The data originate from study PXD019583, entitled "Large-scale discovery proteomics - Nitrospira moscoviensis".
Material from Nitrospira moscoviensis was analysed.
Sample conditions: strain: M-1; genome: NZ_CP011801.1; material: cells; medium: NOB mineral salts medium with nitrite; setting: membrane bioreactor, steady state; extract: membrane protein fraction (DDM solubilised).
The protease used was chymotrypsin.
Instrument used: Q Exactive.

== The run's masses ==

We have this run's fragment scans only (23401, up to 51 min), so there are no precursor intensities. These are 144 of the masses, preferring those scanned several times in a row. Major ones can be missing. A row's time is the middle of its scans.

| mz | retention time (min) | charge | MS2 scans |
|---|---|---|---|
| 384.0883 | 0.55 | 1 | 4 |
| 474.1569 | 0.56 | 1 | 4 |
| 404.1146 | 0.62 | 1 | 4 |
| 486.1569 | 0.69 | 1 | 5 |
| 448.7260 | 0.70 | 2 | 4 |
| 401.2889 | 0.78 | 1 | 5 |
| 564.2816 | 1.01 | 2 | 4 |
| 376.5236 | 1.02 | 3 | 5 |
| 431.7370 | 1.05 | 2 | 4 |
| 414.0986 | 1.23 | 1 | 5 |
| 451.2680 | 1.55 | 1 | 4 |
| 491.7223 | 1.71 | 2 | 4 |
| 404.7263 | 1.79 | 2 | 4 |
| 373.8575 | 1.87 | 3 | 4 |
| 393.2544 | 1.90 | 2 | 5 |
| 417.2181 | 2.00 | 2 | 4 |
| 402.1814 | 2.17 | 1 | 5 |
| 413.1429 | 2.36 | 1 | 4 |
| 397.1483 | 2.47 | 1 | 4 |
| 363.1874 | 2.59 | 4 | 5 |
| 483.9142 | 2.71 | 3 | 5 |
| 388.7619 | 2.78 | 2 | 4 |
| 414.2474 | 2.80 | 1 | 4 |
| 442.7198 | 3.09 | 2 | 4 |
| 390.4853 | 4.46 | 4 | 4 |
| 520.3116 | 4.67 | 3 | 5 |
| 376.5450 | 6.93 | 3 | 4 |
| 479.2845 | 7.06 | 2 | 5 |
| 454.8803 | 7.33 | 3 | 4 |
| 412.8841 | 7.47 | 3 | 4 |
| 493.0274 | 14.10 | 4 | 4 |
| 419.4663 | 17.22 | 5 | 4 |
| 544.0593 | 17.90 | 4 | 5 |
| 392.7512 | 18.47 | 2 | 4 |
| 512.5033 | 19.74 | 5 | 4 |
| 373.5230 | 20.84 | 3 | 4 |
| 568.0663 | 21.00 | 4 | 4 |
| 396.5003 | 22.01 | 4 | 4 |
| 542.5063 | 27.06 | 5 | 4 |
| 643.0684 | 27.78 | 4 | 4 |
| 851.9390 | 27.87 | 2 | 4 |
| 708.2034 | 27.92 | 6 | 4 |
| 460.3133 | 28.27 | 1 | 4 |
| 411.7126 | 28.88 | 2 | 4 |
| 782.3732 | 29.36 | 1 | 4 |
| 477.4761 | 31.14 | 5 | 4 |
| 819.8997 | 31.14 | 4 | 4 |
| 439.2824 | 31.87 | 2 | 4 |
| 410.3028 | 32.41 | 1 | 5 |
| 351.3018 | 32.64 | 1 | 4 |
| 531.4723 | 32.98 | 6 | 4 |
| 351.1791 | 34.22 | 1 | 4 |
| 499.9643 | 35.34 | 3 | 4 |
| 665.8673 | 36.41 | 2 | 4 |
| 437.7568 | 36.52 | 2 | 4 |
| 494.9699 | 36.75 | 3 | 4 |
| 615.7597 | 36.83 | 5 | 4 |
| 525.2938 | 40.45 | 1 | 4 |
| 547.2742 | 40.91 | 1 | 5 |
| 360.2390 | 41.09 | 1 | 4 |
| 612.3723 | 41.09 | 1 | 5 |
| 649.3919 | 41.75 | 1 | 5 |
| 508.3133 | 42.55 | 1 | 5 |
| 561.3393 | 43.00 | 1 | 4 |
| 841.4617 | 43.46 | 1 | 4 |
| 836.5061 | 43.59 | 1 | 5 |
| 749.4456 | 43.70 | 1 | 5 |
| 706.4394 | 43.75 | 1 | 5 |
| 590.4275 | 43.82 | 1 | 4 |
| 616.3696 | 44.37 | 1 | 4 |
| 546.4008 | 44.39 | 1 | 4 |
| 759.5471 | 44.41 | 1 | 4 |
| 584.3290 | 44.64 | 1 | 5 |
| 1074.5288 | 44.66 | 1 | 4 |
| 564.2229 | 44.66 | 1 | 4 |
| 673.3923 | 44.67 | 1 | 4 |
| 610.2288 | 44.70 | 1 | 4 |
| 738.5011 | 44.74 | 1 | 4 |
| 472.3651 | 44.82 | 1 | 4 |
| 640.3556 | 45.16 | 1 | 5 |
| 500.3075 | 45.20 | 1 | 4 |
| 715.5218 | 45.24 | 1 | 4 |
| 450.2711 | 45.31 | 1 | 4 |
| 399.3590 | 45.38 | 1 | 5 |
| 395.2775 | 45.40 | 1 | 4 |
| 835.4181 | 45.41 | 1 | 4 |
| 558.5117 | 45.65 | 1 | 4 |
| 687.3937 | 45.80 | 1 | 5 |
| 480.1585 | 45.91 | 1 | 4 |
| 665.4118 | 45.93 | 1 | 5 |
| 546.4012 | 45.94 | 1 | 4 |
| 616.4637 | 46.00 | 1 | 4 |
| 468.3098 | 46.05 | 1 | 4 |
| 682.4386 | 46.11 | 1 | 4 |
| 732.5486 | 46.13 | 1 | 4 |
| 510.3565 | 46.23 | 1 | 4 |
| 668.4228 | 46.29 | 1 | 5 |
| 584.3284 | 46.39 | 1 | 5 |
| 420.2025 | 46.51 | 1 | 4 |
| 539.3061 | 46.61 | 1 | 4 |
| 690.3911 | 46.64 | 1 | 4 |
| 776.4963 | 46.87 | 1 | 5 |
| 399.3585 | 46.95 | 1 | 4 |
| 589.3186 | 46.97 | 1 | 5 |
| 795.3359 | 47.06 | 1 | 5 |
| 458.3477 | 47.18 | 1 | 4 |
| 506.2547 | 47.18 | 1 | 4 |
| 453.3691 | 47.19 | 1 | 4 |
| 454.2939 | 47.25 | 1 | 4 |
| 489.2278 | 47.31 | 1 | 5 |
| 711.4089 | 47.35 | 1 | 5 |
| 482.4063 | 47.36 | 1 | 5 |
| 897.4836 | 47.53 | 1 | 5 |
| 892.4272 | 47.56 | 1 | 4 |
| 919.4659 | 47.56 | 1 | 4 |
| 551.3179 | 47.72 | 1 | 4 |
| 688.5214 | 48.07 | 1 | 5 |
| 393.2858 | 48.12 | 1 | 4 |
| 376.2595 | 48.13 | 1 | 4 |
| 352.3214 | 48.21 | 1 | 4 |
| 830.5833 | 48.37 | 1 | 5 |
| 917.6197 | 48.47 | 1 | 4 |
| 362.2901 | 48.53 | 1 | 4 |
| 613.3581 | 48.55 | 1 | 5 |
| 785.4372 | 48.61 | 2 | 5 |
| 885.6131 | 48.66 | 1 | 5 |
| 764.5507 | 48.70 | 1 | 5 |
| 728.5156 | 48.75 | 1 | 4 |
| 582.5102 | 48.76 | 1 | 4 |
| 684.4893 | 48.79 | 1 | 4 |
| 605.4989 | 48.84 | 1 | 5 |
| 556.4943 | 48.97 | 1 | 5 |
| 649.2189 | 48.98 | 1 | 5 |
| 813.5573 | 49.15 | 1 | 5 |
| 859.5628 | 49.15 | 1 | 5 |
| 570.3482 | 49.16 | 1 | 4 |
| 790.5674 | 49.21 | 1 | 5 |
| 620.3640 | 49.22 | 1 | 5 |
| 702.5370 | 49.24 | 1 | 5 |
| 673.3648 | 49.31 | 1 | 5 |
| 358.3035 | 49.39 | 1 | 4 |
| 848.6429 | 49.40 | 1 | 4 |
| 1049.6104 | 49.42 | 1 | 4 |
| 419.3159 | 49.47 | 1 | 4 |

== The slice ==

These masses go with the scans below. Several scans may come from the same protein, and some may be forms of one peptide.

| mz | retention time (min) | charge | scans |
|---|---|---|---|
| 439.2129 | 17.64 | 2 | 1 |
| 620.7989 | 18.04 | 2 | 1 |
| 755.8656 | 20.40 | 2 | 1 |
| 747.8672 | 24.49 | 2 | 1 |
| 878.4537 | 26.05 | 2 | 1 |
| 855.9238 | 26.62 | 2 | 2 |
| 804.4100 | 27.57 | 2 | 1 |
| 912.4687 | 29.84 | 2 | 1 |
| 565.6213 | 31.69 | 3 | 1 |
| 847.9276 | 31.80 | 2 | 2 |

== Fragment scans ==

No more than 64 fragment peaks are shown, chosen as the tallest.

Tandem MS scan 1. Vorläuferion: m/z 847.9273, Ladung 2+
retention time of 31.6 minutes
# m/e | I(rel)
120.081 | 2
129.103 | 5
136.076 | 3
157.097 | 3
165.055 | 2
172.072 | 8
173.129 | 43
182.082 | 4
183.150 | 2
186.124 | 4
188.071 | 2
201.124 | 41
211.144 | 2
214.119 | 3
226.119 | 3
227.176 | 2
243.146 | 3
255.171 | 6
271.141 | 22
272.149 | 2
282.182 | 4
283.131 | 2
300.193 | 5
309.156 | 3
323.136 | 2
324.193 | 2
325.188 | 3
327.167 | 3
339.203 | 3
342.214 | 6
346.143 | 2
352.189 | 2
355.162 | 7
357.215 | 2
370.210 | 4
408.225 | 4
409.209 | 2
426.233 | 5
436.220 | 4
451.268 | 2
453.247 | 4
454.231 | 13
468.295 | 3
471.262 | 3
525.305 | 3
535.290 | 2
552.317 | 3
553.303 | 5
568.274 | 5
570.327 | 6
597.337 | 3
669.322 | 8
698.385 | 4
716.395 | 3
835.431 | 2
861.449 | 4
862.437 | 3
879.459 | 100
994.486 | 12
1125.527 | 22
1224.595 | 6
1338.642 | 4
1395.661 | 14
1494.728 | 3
Fragment ions: 129.103 is internal-VG-CO; 136.076 is imm Y; 157.097 is internal-VG; 172.072 is internal-GN; 173.129 is a2; 182.082 is y1; 183.150 is internal-PI-CO; 186.124 is internal-NV-CO; 201.124 is b2; 211.144 is internal-PI; 214.119 is internal-NV; 271.141 is internal-VGN; 282.182 is b3-H2O; 283.131 is y2; 300.193 is b3; 339.203 is b4-H2O; 346.143 is internal-VMD; 357.215 is b4; 370.210 is internal-VGNV; 453.247 is b5-H2O; 454.231 is b5-NH3; 468.295 is internal-PITR; 471.262 is b5; 552.317 is b6-H2O; 553.303 is b6-NH3; 568.274 is y4; 570.327 is b6; 597.337 is internal-PITRE; 669.322 is y5; 698.385 is internal-PITRET; 861.449 is y7-H2O; 862.437 is y7-NH3; 879.459 is y7; 994.486 is y8; 1125.527 is y9; 1224.595 is y10; 1338.642 is y11; 1395.661 is y12; 1494.728 is y13
Putative peptide: SLVGNVMDPITRETY 99%

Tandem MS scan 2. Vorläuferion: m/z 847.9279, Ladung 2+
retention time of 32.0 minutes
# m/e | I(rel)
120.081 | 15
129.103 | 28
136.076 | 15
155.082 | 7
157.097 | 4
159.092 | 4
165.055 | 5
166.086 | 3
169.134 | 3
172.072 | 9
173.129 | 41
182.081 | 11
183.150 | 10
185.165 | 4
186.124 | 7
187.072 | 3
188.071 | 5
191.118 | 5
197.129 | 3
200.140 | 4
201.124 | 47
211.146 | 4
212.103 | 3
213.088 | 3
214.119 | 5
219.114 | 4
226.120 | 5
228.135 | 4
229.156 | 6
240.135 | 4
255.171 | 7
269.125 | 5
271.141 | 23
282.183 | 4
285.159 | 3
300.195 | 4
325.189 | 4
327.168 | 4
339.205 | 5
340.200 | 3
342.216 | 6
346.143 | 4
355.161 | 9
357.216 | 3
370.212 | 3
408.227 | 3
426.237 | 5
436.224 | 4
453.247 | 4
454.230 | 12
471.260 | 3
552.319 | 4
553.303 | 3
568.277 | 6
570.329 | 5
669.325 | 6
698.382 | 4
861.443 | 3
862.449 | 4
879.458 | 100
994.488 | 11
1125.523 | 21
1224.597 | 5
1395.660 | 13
Same precursor as scan 1 and at about the same time. Recurring here: scan 1's y1, y4, y5, y7, y8, y9, y10 and y12.
Fragment ions: 129.103 is internal-VG-CO; 136.076 is imm Y; 157.097 is internal-VG; 172.072 is internal-GN; 173.129 is a2; 182.081 is y1; 183.150 is internal-PI-CO; 186.124 is internal-NV-CO; 201.124 is b2; 211.146 is internal-PI; 213.088 is internal-DP; 214.119 is internal-NV; 271.141 is internal-VGN; 282.183 is b3-H2O; 300.195 is b3; 339.205 is b4-H2O; 346.143 is internal-VMD; 357.216 is b4; 370.212 is internal-VGNV; 453.247 is b5-H2O; 454.230 is b5-NH3; 471.260 is b5; 552.319 is b6-H2O; 553.303 is b6-NH3; 568.277 is y4; 570.329 is b6; 669.325 is y5; 698.382 is internal-PITRET; 861.443 is y7-H2O; 879.458 is y7; 994.488 is y8; 1125.523 is y9; 1224.597 is y10; 1395.660 is y12
Putative peptide: SLVGNVMDPITRETY 99%

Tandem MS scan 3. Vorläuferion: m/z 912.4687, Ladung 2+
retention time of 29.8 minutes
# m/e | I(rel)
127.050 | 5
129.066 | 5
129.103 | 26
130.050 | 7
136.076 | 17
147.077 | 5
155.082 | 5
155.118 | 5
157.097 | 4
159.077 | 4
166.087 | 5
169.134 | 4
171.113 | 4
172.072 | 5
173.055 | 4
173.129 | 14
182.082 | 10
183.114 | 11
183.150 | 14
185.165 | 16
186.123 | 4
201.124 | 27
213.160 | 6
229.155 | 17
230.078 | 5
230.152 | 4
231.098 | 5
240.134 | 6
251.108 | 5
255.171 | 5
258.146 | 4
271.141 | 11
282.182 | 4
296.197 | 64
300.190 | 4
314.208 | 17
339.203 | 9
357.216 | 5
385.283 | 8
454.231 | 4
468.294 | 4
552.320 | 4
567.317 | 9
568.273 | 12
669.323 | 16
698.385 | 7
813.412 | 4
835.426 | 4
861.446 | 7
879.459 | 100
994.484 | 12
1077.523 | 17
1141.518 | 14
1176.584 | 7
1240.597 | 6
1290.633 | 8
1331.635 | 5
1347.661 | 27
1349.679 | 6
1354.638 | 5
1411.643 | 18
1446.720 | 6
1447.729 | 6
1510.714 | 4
Compared with scan 2, this peptide measures about 129.08 Da heavier. The peaks in common include that scan's y1, y4, y5, y7 and y8.
Fragment ions: 129.103 is internal-VG-CO; 136.076 is imm Y; 157.097 is internal-VG; 172.072 is internal-GN; 173.129 is a2; 182.082 is y1; 183.114 is b2-H2O; 185.165 is internal-LV-CO; 201.124 is b2; 213.160 is internal-LV; 231.098 is internal-ET; 271.141 is internal-VGN; 282.182 is internal-SLV-H2O; 296.197 is b3-H2O; 300.190 is internal-SLV; 314.208 is b3; 357.216 is internal-SLVG; 468.294 is internal-PITR; 567.317 is b6-NH3; 568.273 is y4; 669.323 is y5; 698.385 is internal-PITRET; 813.412 is b8-NH3; 861.446 is y7-H2O; 879.459 is y7; 994.484 is y8; 1077.523 is y9-CH4SO; 1141.518 is y9; 1240.597 is y10; 1290.633 is y11-CH4SO; 1347.661 is y12-CH4SO; 1354.638 is y11; 1411.643 is y12; 1446.720 is y13-CH4SO; 1447.729 is y13-CH4SO M+1; 1510.714 is y13
Putative peptide: LSLVGNVM[Oxidation]DPITRETY 99%

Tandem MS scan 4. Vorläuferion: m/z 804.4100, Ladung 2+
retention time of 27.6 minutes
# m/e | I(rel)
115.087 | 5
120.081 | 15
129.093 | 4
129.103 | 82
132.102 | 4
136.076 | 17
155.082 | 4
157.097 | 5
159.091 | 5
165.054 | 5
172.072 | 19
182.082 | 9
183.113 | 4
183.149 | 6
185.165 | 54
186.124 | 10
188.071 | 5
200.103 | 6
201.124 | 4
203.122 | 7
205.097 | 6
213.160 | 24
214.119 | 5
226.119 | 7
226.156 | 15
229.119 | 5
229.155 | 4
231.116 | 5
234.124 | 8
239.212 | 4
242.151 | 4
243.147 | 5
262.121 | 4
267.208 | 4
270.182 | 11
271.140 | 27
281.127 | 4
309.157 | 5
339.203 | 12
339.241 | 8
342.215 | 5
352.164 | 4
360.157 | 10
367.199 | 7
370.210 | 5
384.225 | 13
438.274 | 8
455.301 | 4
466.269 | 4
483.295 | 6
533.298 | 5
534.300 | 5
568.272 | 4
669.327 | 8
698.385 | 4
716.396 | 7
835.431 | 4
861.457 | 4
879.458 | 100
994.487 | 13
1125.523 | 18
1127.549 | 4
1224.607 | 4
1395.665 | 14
Compared with scan 1, the neutral mass is about 87.03 Da lighter. The peaks in common include that scan's y1, y4, y5, y7, y8, y9, y10 and y12. Moved by the same mass: scan 1's b3 to 213.160 (b2 here), b4 to 270.182 (b3 here), b5 to 384.225 (b4 here), b6 to 483.295 (b5 here).
Fragment ions: 129.103 is internal-VG-CO; 136.076 is imm Y; 157.097 is internal-VG; 172.072 is internal-GN; 182.082 is y1; 185.165 is a2; 186.124 is internal-NV-CO; 203.122 is internal-VM-CO; 213.160 is b2; 214.119 is internal-NV; 231.116 is internal-VM; 270.182 is b3; 271.140 is internal-VGN; 367.199 is b4-NH3; 370.210 is internal-VGNV; 384.225 is b4; 455.301 is a5; 466.269 is b5-NH3; 483.295 is b5; 568.272 is y4; 669.327 is y5; 698.385 is internal-PITRET; 861.457 is y7-H2O; 879.458 is y7; 994.487 is y8; 1125.523 is y9; 1224.607 is y10; 1395.665 is y12
Putative peptide: LVGNVMDPITRETY 99%

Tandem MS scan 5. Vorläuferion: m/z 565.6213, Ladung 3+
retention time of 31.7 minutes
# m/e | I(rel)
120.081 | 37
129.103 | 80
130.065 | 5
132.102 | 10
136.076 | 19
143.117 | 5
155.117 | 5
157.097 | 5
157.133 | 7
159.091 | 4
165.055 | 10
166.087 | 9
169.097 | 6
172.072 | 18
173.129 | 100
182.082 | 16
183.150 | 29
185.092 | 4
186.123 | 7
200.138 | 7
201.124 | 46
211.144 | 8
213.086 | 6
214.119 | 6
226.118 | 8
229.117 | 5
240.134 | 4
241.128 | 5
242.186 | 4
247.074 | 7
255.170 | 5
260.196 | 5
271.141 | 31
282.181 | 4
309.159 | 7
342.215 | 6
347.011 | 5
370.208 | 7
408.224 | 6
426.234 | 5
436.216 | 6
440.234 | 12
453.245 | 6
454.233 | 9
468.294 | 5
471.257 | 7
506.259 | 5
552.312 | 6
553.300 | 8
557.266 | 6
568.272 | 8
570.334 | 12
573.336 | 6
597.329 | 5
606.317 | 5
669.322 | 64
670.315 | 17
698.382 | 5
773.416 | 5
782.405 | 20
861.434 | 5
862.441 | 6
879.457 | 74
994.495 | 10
The same neutral mass as scan 2, in a different charge state and at about the same time. Recurring here: scan 2's b2, b5, y1, y4, y5, y7 and y8.
Fragment ions: 129.103 is internal-VG-CO; 136.076 is imm Y; 157.097 is internal-VG; 172.072 is internal-GN; 173.129 is a2; 182.082 is y1; 183.150 is internal-PI-CO; 185.092 is internal-DP-CO; 186.123 is internal-NV-CO; 201.124 is b2; 211.144 is internal-PI; 213.086 is internal-DP; 214.119 is internal-NV; 247.074 is internal-MD; 271.141 is internal-VGN; 282.181 is b3-H2O; 370.208 is internal-VGNV; 440.234 is y7²⁺; 453.245 is b5-H2O; 454.233 is b5-NH3; 468.294 is internal-PITR; 471.257 is b5; 552.312 is b6-H2O; 553.300 is b6-NH3; 568.272 is y4; 669.322 is y5; 698.382 is internal-PITRET; 782.405 is y6; 862.441 is y7-NH3; 879.457 is y7; 994.495 is y8
Putative peptide: SLVGNVMDPITRETY 99%

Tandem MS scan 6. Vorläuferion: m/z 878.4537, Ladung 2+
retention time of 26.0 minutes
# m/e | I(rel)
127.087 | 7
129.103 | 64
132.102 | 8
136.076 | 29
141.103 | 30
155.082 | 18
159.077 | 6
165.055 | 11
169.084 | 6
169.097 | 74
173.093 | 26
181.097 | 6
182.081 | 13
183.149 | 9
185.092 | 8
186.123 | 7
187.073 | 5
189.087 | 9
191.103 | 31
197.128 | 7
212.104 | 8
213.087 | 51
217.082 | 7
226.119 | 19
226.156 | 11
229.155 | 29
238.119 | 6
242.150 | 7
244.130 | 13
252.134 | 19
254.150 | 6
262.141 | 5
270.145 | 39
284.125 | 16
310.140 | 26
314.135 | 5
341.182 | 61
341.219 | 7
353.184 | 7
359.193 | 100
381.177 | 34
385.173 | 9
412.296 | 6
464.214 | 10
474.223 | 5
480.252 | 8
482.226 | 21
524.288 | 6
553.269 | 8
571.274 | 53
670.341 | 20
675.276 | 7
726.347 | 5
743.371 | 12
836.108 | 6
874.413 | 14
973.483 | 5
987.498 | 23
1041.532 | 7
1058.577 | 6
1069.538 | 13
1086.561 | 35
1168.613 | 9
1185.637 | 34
Fragment ions: 141.103 is internal-PA-CO; 169.097 is internal-PA; 173.093 is y2-H2O; 185.092 is internal-PD-CO; 191.103 is y2; 197.128 is internal-VP; 213.087 is internal-PD; 244.130 is y3-H2O; 252.134 is internal-PAT-H2O; 262.141 is y3; 270.145 is internal-PAT; 284.125 is internal-DPA; 310.140 is internal-PDP; 341.182 is y4-H2O; 359.193 is y4; 381.177 is internal-PDPA; 385.173 is internal-DPAT; 474.223 is y5; 482.226 is internal-PDPAT; 524.288 is b5-NH3; 553.269 is y6-H2O; 571.274 is y6; 670.341 is y7; 726.347 is b7-NH3; 743.371 is b7; 874.413 is b8; 987.498 is b9; 1069.538 is b10-NH3; 1086.561 is b10; 1168.613 is b11-NH3; 1185.637 is b11
Putative peptide: KAINNSDMLVVPDPATA 99%

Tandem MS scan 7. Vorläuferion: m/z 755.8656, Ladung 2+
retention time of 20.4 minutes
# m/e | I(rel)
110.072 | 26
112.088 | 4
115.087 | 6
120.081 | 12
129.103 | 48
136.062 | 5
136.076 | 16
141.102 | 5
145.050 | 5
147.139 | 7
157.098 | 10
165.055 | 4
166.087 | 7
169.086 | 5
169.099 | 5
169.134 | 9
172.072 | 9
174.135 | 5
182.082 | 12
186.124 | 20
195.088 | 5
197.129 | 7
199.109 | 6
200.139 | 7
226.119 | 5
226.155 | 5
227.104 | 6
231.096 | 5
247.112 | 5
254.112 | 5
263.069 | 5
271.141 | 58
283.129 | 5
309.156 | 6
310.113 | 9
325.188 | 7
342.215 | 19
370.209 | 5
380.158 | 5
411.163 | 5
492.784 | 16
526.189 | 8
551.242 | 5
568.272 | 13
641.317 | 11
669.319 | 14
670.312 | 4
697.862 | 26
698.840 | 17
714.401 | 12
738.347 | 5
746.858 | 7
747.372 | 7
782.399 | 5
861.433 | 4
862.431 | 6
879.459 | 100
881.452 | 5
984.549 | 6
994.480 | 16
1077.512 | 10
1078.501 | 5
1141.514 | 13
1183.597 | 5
Relative to scan 3, this peptide measures about 313.21 Da lighter. Recurring here: scan 3's y1, y4, y5, y7, y8 and y9.
Fragment ions: 112.088 is imm R-NH3; 129.103 is a2; 136.076 is imm Y; 157.098 is b2; 172.072 is internal-GN; 182.082 is y1; 231.096 is internal-ET; 247.112 is internal-VM[Oxidation]; 254.112 is b3-NH3; 263.069 is internal-M[Oxidation]D; 271.141 is b3; 283.129 is y2; 342.215 is a4; 370.209 is b4; 551.242 is y4-NH3; 568.272 is y4; 669.319 is y5; 746.858 is precursor-H2O²⁺; 782.399 is y6; 862.431 is y7-NH3; 879.459 is y7; 994.480 is y8; 1141.514 is y9
Putative peptide: VGNVM[Oxidation]DPITRETY 99%

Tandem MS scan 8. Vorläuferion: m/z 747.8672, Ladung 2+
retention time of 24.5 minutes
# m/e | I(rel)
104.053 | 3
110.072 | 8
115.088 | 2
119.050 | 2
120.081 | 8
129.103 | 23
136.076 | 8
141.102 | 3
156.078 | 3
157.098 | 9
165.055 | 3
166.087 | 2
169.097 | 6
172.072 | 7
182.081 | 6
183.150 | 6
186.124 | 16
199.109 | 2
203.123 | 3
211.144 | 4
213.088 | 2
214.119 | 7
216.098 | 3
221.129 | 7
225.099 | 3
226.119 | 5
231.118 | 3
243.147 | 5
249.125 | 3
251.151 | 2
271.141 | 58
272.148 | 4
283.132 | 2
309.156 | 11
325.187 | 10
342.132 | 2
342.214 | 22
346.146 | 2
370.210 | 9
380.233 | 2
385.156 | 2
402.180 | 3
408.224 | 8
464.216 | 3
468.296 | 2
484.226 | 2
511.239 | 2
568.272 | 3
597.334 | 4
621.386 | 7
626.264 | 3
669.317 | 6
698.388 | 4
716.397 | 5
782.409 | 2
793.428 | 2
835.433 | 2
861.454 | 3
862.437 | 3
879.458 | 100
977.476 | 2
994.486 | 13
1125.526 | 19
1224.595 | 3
Against scan 7, the neutral mass is about 16.00 Da lighter. Recurring here: scan 7's b4, y1, y2, y4, y5, y6, y7 and y8. Moved by the same mass: scan 7's y9 to 1125.526.
Fragment ions: 104.053 is imm M; 129.103 is a2; 136.076 is imm Y; 157.098 is b2; 172.072 is internal-GN; 182.081 is y1; 183.150 is internal-PI-CO; 186.124 is internal-NV-CO; 203.123 is internal-VM-CO; 211.144 is internal-PI; 213.088 is internal-DP; 214.119 is internal-NV; 231.118 is internal-VM; 243.147 is a3; 271.141 is b3; 283.132 is y2; 342.214 is a4; 346.146 is internal-VMD; 370.210 is b4; 402.180 is internal-GNVM; 468.296 is internal-PITR; 484.226 is b5-NH3; 568.272 is y4; 597.334 is internal-PITRE; 669.317 is y5; 698.388 is internal-PITRET; 782.409 is y6; 861.454 is y7-H2O; 862.437 is y7-NH3; 879.458 is y7; 994.486 is y8; 1125.526 is y9; 1224.595 is y10
Putative peptide: VGNVMDPITRETY 99%

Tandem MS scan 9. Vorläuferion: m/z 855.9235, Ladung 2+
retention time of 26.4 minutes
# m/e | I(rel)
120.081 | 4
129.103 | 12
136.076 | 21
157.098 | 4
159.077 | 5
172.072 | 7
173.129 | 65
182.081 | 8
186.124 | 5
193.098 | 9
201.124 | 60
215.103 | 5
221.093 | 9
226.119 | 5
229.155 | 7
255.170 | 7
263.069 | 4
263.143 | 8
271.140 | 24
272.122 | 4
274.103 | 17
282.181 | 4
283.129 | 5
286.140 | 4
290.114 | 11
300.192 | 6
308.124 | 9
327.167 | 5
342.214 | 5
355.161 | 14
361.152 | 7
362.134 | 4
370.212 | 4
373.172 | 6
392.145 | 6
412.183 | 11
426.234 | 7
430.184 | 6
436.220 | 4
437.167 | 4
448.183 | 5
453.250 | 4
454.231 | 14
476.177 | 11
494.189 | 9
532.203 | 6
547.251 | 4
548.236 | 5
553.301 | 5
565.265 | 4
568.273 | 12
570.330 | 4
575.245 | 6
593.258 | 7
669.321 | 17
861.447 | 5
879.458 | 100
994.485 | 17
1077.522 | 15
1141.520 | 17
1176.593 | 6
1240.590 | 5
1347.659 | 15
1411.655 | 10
Against scan 5, the neutral mass is about 15.99 Da heavier. The peaks in common include that scan's b2, y1, y4, y5, y7 and y8.
Fragment ions: 129.103 is internal-VG-CO; 136.076 is imm Y; 157.098 is internal-VG; 172.072 is internal-GN; 173.129 is a2; 182.081 is y1; 201.124 is b2; 263.069 is internal-M[Oxidation]D; 271.140 is internal-VGN; 282.181 is b3-H2O; 283.129 is y2; 300.192 is b3; 361.152 is internal-NVM[Oxidation]; 370.212 is internal-VGNV; 453.250 is b5-H2O; 454.231 is b5-NH3; 553.301 is b6-NH3; 568.273 is y4; 570.330 is b6; 669.321 is y5; 861.447 is y7-H2O; 879.458 is y7; 994.485 is y8; 1077.522 is y9-CH4SO; 1141.520 is y9; 1176.593 is y10-CH4SO; 1240.590 is y10; 1347.659 is y12-CH4SO; 1411.655 is y12
Putative peptide: SLVGNVM[Oxidation]DPITRETY 99%

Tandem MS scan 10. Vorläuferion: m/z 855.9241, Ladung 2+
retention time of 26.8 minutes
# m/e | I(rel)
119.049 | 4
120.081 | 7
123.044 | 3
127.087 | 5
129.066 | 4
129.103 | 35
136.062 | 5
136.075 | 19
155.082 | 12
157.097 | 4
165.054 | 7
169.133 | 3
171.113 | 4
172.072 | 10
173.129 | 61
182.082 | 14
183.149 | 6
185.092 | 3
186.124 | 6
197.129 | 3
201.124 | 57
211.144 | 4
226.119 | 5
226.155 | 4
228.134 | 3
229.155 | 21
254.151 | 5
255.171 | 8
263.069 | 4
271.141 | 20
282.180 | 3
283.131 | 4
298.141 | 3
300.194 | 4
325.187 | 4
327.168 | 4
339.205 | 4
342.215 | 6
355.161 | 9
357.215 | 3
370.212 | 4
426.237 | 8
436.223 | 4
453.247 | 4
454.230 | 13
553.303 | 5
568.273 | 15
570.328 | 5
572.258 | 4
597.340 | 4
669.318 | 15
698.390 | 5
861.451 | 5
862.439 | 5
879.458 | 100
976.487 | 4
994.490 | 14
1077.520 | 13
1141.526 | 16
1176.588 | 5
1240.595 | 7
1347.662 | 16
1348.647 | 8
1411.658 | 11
The same precursor as scan 9 and at about the same time. Shared peaks include that scan's y2, y4, y5, y7, y8, y9, y10 and y12.
Fragment ions: 129.103 is internal-VG-CO; 136.075 is imm Y; 157.097 is internal-VG; 172.072 is internal-GN; 173.129 is a2; 182.082 is y1; 183.149 is internal-PI-CO; 201.124 is b2; 211.144 is internal-PI; 263.069 is internal-M[Oxidation]D; 271.141 is internal-VGN; 282.180 is b3-H2O; 283.131 is y2; 300.194 is b3; 339.205 is b4-H2O; 357.215 is b4; 370.212 is internal-VGNV; 453.247 is b5-H2O; 454.230 is b5-NH3; 553.303 is b6-NH3; 568.273 is y4; 570.328 is b6; 597.340 is internal-PITRE; 669.318 is y5; 698.390 is internal-PITRET; 861.451 is y7-H2O; 862.439 is y7-NH3; 879.458 is y7; 976.487 is y8-H2O; 994.490 is y8; 1077.520 is y9-CH4SO; 1141.526 is y9; 1176.588 is y10-CH4SO; 1240.595 is y10; 1347.662 is y12-CH4SO; 1411.658 is y12
Putative peptide: SLVGNVM[Oxidation]DPITRETY 99%

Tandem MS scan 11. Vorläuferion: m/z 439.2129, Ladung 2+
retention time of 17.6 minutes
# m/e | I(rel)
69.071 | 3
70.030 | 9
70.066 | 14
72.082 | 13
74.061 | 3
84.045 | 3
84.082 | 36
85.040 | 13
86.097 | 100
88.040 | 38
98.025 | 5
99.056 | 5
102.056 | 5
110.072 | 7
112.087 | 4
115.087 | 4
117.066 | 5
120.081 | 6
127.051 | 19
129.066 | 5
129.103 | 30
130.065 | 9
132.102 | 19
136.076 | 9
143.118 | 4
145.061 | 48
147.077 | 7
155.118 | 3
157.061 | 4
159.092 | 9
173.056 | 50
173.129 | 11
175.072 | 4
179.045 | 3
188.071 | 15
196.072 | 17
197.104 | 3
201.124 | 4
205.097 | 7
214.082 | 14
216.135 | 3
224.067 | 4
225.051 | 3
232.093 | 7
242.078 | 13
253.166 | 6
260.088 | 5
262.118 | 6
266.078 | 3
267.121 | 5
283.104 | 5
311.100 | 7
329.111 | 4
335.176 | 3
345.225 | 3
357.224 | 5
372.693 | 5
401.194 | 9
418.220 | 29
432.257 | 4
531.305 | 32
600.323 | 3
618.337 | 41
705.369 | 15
Fragment ions: 86.097 is imm L/I; 88.040 is a1; 112.087 is imm R-NH3; 145.061 is a2; 147.077 is internal-SS-CO; 157.061 is internal-SS-H2O; 159.092 is imm W; 173.056 is b2; 173.129 is internal-SI-CO; 175.072 is internal-SS; 201.124 is internal-SI; 205.097 is y1; 232.093 is a3; 242.078 is b3-H2O; 260.088 is b3; 262.118 is y2; 329.111 is b4-H2O; 357.224 is internal-SIR; 372.693 is y7-H2O²⁺; 401.194 is y3-NH3; 418.220 is y3; 531.305 is y4; 600.323 is y5-H2O; 618.337 is y5; 705.369 is y6
Putative peptide: DGSSIRGW 99%

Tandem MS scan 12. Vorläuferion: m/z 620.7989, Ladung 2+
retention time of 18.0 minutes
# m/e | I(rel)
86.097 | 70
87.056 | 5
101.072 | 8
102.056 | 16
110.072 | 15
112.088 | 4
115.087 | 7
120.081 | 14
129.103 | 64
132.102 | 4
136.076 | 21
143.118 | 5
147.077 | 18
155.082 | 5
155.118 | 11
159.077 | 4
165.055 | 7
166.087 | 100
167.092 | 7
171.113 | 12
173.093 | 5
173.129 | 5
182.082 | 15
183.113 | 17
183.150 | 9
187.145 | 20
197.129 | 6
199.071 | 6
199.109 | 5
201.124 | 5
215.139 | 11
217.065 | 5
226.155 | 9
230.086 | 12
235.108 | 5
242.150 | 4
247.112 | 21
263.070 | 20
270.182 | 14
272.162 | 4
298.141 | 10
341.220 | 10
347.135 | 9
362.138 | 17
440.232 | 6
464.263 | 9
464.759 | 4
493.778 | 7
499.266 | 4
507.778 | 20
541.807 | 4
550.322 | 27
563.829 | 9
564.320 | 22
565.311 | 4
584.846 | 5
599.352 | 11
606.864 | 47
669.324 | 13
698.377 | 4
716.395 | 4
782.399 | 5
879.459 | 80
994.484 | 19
Relative to scan 7, this peptide measures about 270.13 Da lighter. The peaks in common include that scan's y1, y5, y6, y7 and y8.
Fragment ions: 86.097 is imm L/I; 102.056 is imm E; 112.088 is imm R-NH3; 136.076 is imm Y; 182.082 is y1; 183.113 is b2-CH4SO; 247.112 is b2; 298.141 is b3-CH4SO; 362.138 is b3; 440.232 is y7²⁺; 669.324 is y5; 782.399 is y6; 879.459 is y7; 994.484 is y8
Putative peptide: VM[Oxidation]DPITRETY 99%

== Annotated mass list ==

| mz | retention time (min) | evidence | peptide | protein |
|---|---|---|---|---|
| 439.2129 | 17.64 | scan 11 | DGSSIRGW | glnA |
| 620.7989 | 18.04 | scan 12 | VM[Oxidation]DPITRETY | glnA |
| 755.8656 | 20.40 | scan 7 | VGNVM[Oxidation]DPITRETY | glnA |
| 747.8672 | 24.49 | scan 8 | VGNVMDPITRETY | glnA |
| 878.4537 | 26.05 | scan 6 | KAINNSDMLVVPDPATA | glnA |
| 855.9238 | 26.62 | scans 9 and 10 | SLVGNVM[Oxidation]DPITRETY | glnA |
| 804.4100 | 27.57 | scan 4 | LVGNVMDPITRETY | glnA |
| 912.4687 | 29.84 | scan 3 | LSLVGNVM[Oxidation]DPITRETY | glnA |
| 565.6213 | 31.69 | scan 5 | SLVGNVMDPITRETY | glnA |
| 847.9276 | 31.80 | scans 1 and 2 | SLVGNVMDPITRETY | glnA |

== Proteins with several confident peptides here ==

- Scans 1, 2, 3, 4, 5, 6, 7, 8, 9, 10, 11 and 12: 7 peptides of Glutamine synthetase (glnA, A0A0K2G9R8). These scans cover residues 51-75 and 86-101 of its 469 residues.